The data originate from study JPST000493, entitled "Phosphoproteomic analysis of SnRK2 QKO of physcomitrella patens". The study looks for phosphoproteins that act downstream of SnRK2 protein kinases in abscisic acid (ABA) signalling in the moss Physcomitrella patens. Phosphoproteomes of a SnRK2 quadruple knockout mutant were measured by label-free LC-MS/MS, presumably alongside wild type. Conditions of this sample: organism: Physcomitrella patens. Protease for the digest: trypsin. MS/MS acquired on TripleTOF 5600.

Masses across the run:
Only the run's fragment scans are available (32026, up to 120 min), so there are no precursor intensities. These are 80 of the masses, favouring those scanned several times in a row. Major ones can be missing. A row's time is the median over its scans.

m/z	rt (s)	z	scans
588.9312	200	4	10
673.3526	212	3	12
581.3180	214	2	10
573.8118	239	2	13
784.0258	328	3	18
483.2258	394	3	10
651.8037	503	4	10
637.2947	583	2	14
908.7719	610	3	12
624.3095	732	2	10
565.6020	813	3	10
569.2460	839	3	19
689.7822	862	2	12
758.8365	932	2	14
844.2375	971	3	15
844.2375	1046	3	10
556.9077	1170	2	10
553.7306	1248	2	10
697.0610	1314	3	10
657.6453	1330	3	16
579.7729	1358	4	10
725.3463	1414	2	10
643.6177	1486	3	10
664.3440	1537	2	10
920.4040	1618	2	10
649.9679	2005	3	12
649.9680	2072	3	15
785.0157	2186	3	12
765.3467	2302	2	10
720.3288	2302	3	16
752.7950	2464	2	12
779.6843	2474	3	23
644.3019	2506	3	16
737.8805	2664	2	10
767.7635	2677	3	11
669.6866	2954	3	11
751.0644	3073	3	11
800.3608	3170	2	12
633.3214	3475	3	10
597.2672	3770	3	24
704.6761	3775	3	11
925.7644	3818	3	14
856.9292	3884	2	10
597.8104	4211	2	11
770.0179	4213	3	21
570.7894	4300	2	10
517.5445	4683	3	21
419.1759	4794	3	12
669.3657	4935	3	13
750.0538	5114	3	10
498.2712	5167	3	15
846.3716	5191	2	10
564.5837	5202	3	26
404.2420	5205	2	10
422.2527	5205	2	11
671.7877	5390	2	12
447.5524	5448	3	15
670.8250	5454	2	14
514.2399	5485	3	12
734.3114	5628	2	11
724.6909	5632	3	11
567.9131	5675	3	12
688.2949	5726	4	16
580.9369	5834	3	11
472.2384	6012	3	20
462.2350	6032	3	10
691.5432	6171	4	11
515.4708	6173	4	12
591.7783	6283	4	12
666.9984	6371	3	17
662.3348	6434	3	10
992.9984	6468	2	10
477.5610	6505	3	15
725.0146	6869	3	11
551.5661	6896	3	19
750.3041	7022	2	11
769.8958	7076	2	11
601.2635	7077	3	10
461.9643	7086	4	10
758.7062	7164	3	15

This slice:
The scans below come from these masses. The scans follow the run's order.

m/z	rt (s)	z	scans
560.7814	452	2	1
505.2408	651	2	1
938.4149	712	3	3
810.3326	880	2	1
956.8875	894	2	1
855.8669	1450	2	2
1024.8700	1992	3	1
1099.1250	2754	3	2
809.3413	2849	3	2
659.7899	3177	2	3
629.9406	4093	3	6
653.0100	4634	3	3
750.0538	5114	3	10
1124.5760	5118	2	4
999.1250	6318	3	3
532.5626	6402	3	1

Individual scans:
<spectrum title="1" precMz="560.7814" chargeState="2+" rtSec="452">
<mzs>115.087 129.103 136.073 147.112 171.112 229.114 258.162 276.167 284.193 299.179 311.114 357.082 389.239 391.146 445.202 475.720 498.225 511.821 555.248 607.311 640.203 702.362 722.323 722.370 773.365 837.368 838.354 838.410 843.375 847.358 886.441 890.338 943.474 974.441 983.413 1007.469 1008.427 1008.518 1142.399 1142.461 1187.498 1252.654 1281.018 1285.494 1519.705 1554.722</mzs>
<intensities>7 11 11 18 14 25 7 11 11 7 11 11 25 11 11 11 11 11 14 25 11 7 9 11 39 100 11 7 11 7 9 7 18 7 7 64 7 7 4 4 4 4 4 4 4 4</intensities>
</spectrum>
Best match: LGIDDAM(+15.99)LEK
Assignment confidence: firm, 99%
Lower-ranked matches: none found
Explained peaks: y1 147.112, y3 389.239, y5 607.311, y7 837.368, y9 1007.469, b2 171.112, b3 284.193, b9 974.441, y1-H2O 129.103, y7-CH4SO 773.365, y9-CH4SO 943.474

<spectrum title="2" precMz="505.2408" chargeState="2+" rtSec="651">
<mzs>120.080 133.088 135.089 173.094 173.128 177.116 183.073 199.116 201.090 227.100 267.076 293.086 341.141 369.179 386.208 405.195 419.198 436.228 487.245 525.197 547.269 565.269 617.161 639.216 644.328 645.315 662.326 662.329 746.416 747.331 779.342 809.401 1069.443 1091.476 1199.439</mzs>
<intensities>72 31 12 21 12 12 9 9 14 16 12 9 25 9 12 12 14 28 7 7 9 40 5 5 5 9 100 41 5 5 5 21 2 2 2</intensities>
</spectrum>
Best match: EAFPENFR
Assignment confidence: firm, 98%
Lower-ranked matches: none found
Explained peaks: y3 436.228, y4 565.269, y5 662.326, y6 809.401, y6^2 405.195, b2 201.090, y3-NH3 419.198, y4-H2O 547.269, a2 173.094, int PE 227.100, imm(F) 120.080

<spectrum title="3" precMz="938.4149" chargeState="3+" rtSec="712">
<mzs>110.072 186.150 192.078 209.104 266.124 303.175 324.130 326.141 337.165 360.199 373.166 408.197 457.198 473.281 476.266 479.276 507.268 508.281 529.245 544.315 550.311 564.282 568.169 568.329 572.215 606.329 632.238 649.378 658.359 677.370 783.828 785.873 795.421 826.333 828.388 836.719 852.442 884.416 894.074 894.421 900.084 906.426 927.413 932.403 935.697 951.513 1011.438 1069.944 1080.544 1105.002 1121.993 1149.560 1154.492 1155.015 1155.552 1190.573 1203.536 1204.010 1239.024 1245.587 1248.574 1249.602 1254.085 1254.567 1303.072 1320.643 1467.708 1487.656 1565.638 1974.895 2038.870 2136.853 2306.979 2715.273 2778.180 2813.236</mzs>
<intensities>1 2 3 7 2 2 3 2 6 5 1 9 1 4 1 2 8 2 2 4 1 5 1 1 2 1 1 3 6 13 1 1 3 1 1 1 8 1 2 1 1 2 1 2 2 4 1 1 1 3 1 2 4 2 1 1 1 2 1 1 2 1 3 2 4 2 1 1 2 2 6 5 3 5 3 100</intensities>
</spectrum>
Best match: AHGAAVGLPTEEDM(+15.99)GNS(+79.97)EVGHNALGAGR
Assignment confidence: firm, 99%
Lower-ranked matches: none found
Explained peaks: y3 303.175, y4 360.199, y5 473.281, y6 544.315, y7 658.359, y8 795.421, y9 852.442, y10 951.513, y10^2 476.266, y11 1080.544, y15 1565.638, y20 2136.853, y22 2306.979, y23^2 1203.536, y24^2 1239.024, y26^2 1303.072, b2 209.104, b3 266.124, b4 337.165, b5 408.197, b6 507.268, b7 564.282, b8 677.370, b13 1248.574, y12-H3PO4 1149.560, y14-H3PO4 1320.643, y20-H3PO4 2038.870, y22-H3PO4^2 1105.002, y26-H3PO4^2 1254.085, b21-NH3^2 1069.944, b23-H3PO4^2 1121.993, a8 649.378, prec-H2O^3 932.403, prec 2813.236, int PTEED 572.215, imm(H) 110.072

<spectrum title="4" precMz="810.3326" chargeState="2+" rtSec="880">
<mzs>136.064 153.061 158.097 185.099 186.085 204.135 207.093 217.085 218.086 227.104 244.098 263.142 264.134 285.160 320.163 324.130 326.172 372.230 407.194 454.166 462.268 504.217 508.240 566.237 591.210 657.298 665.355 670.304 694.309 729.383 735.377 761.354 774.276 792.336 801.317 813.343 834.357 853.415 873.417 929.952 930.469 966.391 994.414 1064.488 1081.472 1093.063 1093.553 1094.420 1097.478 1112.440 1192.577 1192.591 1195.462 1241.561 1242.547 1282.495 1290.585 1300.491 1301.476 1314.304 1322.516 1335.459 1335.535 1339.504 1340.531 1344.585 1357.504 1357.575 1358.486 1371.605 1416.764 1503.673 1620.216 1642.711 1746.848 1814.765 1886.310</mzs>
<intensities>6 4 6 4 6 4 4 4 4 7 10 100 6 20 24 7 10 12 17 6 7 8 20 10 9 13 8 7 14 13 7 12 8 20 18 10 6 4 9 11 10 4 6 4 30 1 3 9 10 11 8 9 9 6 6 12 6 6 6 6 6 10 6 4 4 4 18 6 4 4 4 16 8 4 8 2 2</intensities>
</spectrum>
Best match: NAVSS(+79.97)PSSSSQTSGPF
Assignment confidence: tentative, 45%
Lower-ranked matches: NAVS(+79.97)SPSSSSQTSGPF (speculative, 10%); NAVSSPSSS(+79.97)SQTSGPF (speculative, 5%); NAVSSPSS(+79.97)SSQTSGPF (speculative, 5%)
Too few site-determining ions to place the modification firmly.
Explained peaks under the best match: y2 263.142, y3 320.163, y4 407.194, y5 508.240, y11 1081.472, y13 1335.535, b2 186.085, b3 285.160, b11 1112.440, b13 1300.491, b14 1357.504, b11-H2O 1094.420, b12-H2O 1195.462, b13-H2O 1282.495, b14-H2O 1339.504, prec-H3PO4^2 761.354, prec-H2O^2 801.317

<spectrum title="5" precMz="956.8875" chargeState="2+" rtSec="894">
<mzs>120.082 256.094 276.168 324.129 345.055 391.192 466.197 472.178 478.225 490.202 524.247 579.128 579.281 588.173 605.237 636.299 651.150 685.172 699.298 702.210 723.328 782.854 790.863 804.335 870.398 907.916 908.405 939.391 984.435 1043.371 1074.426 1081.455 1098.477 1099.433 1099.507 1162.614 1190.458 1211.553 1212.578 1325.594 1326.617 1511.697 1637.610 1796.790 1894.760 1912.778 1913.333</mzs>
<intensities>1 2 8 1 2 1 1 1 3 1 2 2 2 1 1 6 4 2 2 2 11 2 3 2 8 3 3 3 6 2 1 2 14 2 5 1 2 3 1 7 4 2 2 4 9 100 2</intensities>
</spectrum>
Best match: FSS(+79.97)GENLNNFSGTSDTR
Assignment confidence: fair, 65%
Lower-ranked matches: FS(+79.97)SGENLNNFSGTSDTR (speculative, 35%)
Too few site-determining ions to place the modification firmly.
Explained peaks under the best match: y2 276.168, y3 391.192, y4 478.225, y5 579.281, y6 636.299, y7 723.328, y8 870.398, y9 984.435, y10 1098.477, y11 1211.553, y12 1325.594, y14 1511.697, b5 588.173, b6 702.210, b9 1043.371, b10 1190.458, b15 1637.610, y10-NH3 1081.455, y15-H3PO4^2 790.863, b5-H3PO4 490.202, prec-H3PO4^2 907.916, prec 1912.778, imm(F) 120.082

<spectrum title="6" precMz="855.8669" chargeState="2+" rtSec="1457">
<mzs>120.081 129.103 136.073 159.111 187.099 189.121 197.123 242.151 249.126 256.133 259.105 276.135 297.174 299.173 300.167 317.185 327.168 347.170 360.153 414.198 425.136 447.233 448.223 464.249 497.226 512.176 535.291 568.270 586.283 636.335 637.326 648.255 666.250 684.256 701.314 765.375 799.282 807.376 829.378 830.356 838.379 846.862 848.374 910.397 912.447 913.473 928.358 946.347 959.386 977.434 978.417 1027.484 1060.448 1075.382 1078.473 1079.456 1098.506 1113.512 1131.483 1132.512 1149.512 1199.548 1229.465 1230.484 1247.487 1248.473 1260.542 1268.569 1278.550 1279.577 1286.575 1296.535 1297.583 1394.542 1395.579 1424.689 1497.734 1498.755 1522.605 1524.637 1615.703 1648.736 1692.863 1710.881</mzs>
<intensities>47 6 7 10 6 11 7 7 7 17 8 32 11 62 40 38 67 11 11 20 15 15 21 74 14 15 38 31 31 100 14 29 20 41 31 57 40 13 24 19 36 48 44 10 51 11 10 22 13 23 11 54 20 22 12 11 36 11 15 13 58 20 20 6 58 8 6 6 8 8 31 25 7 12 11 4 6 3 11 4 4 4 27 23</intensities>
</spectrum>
Best match: S(+79.97)VSASTADFETAFQGL
Assignment confidence: fair, 70%
Lower-ranked matches: SVS(+79.97)ASTADFETAFQGL (speculative, 25%)
Too few site-determining ions to place the modification firmly.
Explained peaks under the best match: y2 189.121, y3 317.185, y4 464.249, y5 535.291, y6 636.335, y7 765.375, y8 912.447, y9 1027.484, y10 1098.506, y11 1199.548, y12 1286.575, b4 425.136, b5 512.176, b7 684.256, b8 799.282, b9 946.347, b10 1075.382, b12 1247.487, b13 1394.542, b14 1522.605, y3-H2O 299.173, y4-NH3 447.233, y12-H2O 1268.569, b3-H3PO4 256.133, b4-H3PO4 327.168, b5-H3PO4 414.198, b7-H3PO4 586.283, b7-H2O 666.250, b8-H3PO4 701.314, b9-H3PO4 848.374, b9-H2O 928.358, b10-H3PO4 977.434, b11-H3PO4 1078.473, b12-H3PO4 1149.512, b12-H2O 1229.465, prec-H2O^2 846.862, int FQ 276.135, int AFQ 347.170, imm(F) 120.081

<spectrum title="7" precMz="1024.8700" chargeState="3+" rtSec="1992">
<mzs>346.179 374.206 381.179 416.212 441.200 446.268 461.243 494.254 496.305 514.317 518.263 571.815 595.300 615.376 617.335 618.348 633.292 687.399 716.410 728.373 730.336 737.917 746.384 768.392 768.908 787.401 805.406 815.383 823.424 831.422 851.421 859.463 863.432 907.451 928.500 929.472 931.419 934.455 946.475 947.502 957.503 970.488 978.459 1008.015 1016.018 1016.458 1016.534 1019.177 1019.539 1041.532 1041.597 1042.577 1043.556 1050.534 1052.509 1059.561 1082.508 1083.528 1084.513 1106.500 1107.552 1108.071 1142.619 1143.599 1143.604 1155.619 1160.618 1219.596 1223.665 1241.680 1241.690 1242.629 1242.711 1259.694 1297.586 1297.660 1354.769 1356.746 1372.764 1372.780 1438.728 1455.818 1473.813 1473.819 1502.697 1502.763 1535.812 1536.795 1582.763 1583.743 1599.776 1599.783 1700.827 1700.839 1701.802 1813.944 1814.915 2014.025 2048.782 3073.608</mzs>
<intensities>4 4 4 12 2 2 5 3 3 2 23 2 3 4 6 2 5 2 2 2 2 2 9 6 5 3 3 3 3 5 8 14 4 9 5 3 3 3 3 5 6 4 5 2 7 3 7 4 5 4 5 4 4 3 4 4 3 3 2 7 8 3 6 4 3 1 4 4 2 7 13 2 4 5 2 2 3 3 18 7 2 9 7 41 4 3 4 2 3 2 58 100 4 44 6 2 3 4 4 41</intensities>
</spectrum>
Best match: VVM(+15.99)ATDLLSLTVLTPPGELGADM(+15.99)VVGSAQR
Assignment confidence: firm, 99%
Lower-ranked matches: none found
Explained peaks: y4 461.243, y6 617.335, y7 716.410, y8 863.432, y9 978.459, y12 1219.596, y15 1502.697, y16 1599.783, y17 1700.827, y18 1813.944, y18^2 907.451, y20 2014.025, b3 346.179, b5 518.263, b6 633.292, b7 746.384, b8 859.463, b9 946.475, b10 1059.561, b11 1160.618, b12 1259.694, b13 1372.780, b14 1473.819, y15-CH4SO 1438.728, y16-NH3 1582.763, y23-NH3^2 1155.619, b7-H2O 728.373, b11-H2O 1142.619, b12-H2O 1241.680, b13-H2O 1354.769, b14-H2O 1455.818, prec-NH3^3 1019.177, prec^2 1536.795, int PPGE 381.179

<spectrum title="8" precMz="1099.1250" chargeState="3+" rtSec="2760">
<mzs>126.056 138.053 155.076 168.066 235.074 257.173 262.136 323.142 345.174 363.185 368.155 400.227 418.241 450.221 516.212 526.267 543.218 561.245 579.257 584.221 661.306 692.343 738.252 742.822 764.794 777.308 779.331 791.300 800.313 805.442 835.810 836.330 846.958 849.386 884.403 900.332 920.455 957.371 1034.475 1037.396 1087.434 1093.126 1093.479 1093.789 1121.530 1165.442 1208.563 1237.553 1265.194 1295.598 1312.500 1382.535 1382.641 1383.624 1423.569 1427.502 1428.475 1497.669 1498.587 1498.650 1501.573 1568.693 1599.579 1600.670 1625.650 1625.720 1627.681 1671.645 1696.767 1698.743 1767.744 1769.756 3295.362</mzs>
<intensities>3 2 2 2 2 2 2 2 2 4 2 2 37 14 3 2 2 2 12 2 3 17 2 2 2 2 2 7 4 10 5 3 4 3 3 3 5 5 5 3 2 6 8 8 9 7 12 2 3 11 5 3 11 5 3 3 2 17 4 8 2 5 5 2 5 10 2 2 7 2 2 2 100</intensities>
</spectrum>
Best match: SM(+15.99)QSTKY(+79.97)DGAFDTAAGADSSSSNDILESTDK
Assignment confidence: tentative, 50%
Lower-ranked matches: SM(+15.99)QS(+79.97)TKYDGAFDTAAGADSSSSNDILESTDK (tentative, 40%); SM(+15.99)QST(+79.97)KYDGAFDTAAGADSSSSNDILESTDK (speculative, 5%)
Too few site-determining ions to place the modification firmly.
Explained peaks under the best match: y2 262.136, y3 363.185, y4 450.221, y5 579.257, y6 692.343, y7 805.442, y8 920.455, y10 1121.530, y11 1208.563, y12 1295.598, y13 1382.641, y14 1497.669, y15 1568.693, y16 1625.720, y17 1696.767, y18^2 884.403, b2 235.074, b10 1165.442, b11 1312.500, b12 1427.502, b13^2 764.794, b14 1599.579, b14^2 800.313, b15^2 835.810, b18^2 957.371, b27^2 1423.569, y3-H2O 345.174, y5-H2O 561.245, b6-H2O 661.306, b14-H2O^2 791.300, prec-H2O^3 1093.126, prec 3295.362

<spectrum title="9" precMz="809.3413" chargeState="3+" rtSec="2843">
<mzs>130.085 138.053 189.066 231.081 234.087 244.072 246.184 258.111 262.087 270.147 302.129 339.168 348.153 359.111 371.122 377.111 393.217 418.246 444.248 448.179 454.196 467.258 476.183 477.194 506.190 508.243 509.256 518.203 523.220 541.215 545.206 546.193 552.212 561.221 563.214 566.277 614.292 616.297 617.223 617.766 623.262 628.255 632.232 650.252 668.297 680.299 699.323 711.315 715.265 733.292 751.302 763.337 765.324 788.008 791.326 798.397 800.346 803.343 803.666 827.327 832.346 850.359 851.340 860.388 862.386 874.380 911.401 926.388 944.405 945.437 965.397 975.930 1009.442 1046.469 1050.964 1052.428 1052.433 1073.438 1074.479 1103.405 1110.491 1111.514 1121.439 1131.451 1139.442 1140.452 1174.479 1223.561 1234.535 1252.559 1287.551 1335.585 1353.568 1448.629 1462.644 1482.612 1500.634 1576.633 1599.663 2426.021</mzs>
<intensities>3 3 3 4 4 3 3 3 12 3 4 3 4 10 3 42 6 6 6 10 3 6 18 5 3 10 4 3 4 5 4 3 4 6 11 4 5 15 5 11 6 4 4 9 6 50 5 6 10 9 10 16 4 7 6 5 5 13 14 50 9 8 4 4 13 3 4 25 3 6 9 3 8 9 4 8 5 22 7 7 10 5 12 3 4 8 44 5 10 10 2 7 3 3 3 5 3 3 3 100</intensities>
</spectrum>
Best match: no confident match

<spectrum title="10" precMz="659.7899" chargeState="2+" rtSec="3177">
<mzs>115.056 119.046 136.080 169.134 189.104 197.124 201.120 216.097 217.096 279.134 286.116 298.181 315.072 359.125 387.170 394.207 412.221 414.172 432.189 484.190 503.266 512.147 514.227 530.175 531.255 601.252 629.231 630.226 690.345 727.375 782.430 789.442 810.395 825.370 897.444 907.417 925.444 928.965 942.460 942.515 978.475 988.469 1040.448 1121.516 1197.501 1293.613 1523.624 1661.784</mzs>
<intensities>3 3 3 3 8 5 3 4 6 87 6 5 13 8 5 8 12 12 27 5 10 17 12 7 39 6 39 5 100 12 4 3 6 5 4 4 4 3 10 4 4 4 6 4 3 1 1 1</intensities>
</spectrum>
Best match: S(+79.97)FSQVPVTNPY
Assignment confidence: firm, 98%
Lower-ranked matches: none found
Explained peaks: y2 279.134, y6 690.345, b2 315.072, b4 530.175, b5 629.231, b7 825.370, b9 1040.448, b2-H3PO4 217.096, b4-H3PO4 432.189, b4-H2O 512.147, b5-H3PO4 531.255, b7-H3PO4 727.375, b9-H3PO4 942.460, int SQ 216.097, int SQVP 412.221

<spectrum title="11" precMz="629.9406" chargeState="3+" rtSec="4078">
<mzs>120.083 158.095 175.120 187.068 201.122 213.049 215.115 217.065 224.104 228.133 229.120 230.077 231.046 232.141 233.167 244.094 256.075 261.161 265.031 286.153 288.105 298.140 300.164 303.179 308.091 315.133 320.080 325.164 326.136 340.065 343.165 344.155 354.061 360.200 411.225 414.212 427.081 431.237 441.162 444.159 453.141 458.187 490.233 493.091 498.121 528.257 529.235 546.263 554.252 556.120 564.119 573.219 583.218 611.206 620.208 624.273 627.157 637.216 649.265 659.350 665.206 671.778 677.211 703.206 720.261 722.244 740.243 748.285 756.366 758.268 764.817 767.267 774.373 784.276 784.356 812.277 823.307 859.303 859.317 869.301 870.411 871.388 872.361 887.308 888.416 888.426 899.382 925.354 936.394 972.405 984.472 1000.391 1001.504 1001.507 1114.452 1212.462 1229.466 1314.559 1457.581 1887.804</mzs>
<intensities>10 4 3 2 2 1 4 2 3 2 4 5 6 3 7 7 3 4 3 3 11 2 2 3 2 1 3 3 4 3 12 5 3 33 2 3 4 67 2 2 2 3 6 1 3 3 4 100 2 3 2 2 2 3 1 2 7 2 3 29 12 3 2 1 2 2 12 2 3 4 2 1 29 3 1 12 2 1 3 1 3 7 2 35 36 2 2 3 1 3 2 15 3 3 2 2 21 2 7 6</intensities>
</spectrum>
Best match: M(+15.99)C(+305.07)ALFINDLDAGAGR
Assignment confidence: good, 90%
Lower-ranked matches: none found
Explained peaks: y1 175.120, y2 232.141, y3 303.179, y4 360.200, y5 431.237, y6 546.263, y7 659.350, y8 774.373, y9 888.416, y10 1001.504, b2 556.120, b3 627.157, b4 740.243, b5 887.308, b6 1000.391, b7 1114.452, b8 1229.466, b10 1457.581, y1-NH3 158.095, y2-NH3 215.115, y3-NH3 286.153, y5-NH3 414.212, y6-H2O 528.257, y6-NH3 529.235, y8-H2O 756.366, y9-H2O 870.411, y9-NH3 871.388, y10-NH3 984.472, b5-H2O 869.301, b6-CH4SO 936.394, a5 859.317, a6 972.405, prec-NH3^3 624.273, prec 1887.804, int DL-CO 201.122, int IN 228.133, int DL 229.120, int ND 230.077, int LF-CO 233.167, int DAG 244.094, int LF 261.161, int DAGA 315.133, int IND 343.165, int NDLD 458.187, int FIND 490.233, imm(F) 120.083

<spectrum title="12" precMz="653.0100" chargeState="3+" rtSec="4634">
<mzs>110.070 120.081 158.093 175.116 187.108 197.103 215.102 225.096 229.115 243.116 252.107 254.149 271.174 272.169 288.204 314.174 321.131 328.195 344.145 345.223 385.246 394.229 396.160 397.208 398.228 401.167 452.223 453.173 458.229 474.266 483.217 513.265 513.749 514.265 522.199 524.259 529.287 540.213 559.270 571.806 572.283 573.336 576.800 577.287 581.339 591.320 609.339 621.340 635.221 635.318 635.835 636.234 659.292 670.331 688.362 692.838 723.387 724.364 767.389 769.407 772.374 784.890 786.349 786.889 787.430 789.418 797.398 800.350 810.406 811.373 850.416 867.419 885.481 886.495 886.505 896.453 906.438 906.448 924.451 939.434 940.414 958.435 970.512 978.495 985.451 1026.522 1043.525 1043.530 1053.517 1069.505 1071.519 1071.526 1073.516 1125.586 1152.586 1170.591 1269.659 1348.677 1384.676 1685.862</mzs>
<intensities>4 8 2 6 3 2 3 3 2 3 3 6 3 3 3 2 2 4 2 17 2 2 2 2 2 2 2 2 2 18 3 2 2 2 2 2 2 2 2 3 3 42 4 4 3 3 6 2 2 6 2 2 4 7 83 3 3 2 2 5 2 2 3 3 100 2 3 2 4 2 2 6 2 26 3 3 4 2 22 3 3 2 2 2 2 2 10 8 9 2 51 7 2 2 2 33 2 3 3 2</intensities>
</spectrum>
Best match: GTILSHNSGGFVVDVEGLR
Assignment confidence: firm, 99%
Lower-ranked matches: none found
Explained peaks: y1 175.116, y2 288.204, y3 345.223, y4 474.266, y5 573.336, y6 688.362, y7 787.430, y8 886.495, y13 1348.677, y15^2 786.889, y16 1685.862, b4 385.246, b6 609.339, b7 723.387, b8 810.406, b9 867.419, b10 924.451, b11 1071.519, b12 1170.591, b13 1269.659, b14 1384.676, b14^2 692.838, y1-NH3 158.093, y2-NH3 271.174, y3-NH3 328.195, y7-H2O 769.407, b3-H2O 254.149, b6-H2O 591.320, b9-NH3 850.416, b10-H2O 906.438, b11-H2O 1053.517, b12-H2O 1152.586, b12-H2O^2 576.800, b12-NH3^2 577.287, a6 581.339, a10 896.453, a11 1043.525, int VD-CO 187.108, int SH-CO 197.103, int VD 215.102, int SH 225.096, int HN 252.107, int DVE 344.145, int HNSG 396.160, int DVEG 401.167, int LSHN 452.223, imm(H) 110.070, imm(F) 120.081

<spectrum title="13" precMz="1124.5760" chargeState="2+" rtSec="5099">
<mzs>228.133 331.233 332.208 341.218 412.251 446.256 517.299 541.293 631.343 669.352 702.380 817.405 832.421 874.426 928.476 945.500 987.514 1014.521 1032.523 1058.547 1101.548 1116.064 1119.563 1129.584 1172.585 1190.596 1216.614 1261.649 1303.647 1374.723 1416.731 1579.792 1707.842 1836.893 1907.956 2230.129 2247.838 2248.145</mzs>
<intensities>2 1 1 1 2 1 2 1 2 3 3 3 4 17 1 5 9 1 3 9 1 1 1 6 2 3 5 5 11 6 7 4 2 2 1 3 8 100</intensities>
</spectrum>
Best match: VQLAEQYLSSAALGDANADAIK
Assignment confidence: firm, 99%
Lower-ranked matches: none found
Explained peaks: y3 331.233, y4 446.256, y5 517.299, y6 631.343, y7 702.380, y8 817.405, y9 874.426, y10 987.514, y11 1058.547, y12 1129.584, y13 1216.614, y14 1303.647, y15 1416.731, y16 1579.792, y17 1707.842, y18 1836.893, y19 1907.956, b2 228.133, b3 341.218, b4 412.251, b5 541.293, b6 669.352, b7 832.421, b8 945.500, b9 1032.523, b10 1119.563, b11 1190.596, b12 1261.649, b13 1374.723, b8-NH3 928.476, b9-H2O 1014.521, b10-H2O 1101.548, b11-H2O 1172.585, prec-NH3^2 1116.064, prec 2248.145

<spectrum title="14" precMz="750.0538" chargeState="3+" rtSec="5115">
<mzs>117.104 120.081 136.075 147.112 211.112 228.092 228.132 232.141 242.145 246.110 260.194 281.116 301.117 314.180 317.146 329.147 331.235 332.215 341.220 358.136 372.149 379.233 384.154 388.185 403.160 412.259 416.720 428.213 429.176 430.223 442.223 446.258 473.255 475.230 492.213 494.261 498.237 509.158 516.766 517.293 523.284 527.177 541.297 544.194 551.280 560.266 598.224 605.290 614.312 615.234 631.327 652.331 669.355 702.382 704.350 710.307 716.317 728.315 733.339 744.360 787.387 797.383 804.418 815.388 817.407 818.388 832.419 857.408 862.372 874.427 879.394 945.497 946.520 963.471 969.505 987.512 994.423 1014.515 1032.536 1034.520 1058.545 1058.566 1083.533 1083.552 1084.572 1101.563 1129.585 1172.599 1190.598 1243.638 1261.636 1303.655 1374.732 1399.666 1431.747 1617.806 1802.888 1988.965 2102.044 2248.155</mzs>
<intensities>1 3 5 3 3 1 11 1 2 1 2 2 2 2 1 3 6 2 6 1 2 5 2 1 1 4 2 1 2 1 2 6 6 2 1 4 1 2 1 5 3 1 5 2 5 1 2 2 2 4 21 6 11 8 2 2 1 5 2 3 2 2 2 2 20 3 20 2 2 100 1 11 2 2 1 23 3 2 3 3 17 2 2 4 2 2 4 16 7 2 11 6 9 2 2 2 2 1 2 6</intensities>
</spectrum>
The same neutral mass as scan 13, at another charge and at about the same time. The peaks in common include scan 13's y5, y7, y8, y9, y10, y11, y12 and y14.
Best match: VQLAEQYLSSAALGDANADAIK
Assignment confidence: firm, 99%
Lower-ranked matches: none found
Explained peaks: y1 147.112, y2 260.194, y3 331.235, y4 446.258, y5 517.293, y7 702.382, y8 817.407, y9 874.427, y10 987.512, y10^2 494.261, y11 1058.545, y12 1129.585, y14 1303.655, y14^2 652.331, b2 228.132, b3 341.220, b4 412.259, b5 541.297, b6 669.355, b7 832.419, b8 945.497, b9 1032.536, b11 1190.598, b12 1261.636, b13 1374.732, b14 1431.747, b16 1617.806, b18 1802.888, b20 1988.965, b21 2102.044, y6-NH3 614.312, y9-NH3 857.408, y10-H2O 969.505, b5-H2O 523.284, b7-NH3 815.388, b9-H2O 1014.515, b10-H2O 1101.563, b11-H2O 1172.599, b12-H2O 1243.638, prec 2248.155, int SSA 246.110, int DAN 301.117, int SSAA 317.146, int AEQ 329.147, int GDAN 358.136, int DANA 372.149, imm(Y) 136.075

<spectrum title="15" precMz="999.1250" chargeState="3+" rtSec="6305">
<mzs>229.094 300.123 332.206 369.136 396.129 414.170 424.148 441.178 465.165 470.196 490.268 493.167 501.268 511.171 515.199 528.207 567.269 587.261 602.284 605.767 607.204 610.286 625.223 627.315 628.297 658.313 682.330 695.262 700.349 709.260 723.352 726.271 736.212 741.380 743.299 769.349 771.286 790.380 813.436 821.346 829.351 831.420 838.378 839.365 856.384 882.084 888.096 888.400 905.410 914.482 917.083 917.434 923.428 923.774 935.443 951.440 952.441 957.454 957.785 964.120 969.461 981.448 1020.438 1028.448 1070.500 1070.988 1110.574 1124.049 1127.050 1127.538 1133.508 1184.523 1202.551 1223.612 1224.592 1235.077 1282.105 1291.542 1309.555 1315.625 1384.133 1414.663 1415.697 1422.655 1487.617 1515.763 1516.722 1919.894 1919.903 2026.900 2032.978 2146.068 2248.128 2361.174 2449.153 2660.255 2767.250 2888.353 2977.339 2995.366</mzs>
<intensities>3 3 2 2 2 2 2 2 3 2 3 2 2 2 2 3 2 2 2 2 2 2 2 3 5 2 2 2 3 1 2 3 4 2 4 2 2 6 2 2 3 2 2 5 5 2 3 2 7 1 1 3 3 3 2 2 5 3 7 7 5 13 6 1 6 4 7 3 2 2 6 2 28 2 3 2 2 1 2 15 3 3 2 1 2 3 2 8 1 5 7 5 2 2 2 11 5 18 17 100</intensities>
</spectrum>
Best match: no reliable match

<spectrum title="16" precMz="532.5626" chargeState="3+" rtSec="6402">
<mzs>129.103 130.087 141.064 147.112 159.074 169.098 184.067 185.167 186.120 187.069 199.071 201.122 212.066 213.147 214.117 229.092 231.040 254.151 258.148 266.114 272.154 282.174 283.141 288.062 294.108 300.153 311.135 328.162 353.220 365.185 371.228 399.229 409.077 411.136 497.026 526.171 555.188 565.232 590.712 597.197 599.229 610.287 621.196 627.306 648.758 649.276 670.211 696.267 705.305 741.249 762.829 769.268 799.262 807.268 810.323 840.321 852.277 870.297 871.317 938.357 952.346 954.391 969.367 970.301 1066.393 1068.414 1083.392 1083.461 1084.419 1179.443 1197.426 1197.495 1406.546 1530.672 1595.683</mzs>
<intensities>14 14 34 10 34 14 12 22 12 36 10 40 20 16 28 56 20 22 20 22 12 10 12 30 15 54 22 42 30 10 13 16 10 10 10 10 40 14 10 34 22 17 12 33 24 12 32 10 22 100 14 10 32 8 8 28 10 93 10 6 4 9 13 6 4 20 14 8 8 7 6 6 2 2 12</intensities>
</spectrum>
Best match: ADLVNNVADC(+305.07)EK
Assignment confidence: good, 90%
Lower-ranked matches: none found
Explained peaks: y1 147.112, y4 799.262, y5 870.297, y6 969.367, y7 1083.392, y8^2 599.229, y9^2 648.758, y10^2 705.305, y11^2 762.829, b2 187.069, b3 300.153, b4 399.229, b6 627.306, y1-H2O 129.103, y1-NH3 130.087, y2-H2O 258.148, y5-H2O 852.277, y6-NH3 952.346, y7-NH3 1066.393, y8-H2O 1179.443, y8-NH3^2 590.712, b6-NH3 610.287, a2 159.074, a4 371.228, int VNN 328.162

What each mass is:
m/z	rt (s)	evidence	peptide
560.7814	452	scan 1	LGIDDAM(+15.99)LEK
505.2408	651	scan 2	EAFPENFR
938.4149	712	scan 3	AHGAAVGLPTEEDM(+15.99)GNS(+79.97)EVGHNALGAGR
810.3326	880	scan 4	NAVSS(+79.97)PSSSSQTSGPF (only a guess)
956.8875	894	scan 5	FSS(+79.97)GENLNNFSGTSDTR (site uncertain)
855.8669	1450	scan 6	S(+79.97)VSASTADFETAFQGL (site uncertain)
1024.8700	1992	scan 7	VVM(+15.99)ATDLLSLTVLTPPGELGADM(+15.99)VVGSAQR
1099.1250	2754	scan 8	SM(+15.99)QSTKY(+79.97)DGAFDTAAGADSSSSNDILESTDK (site uncertain)
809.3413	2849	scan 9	unlabelled
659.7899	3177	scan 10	S(+79.97)FSQVPVTNPY
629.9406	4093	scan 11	M(+15.99)C(+305.07)ALFINDLDAGAGR
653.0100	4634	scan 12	GTILSHNSGGFVVDVEGLR
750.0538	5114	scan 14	VQLAEQYLSSAALGDANADAIK
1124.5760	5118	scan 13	VQLAEQYLSSAALGDANADAIK
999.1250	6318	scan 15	unlabelled
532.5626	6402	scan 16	ADLVNNVADC(+305.07)EK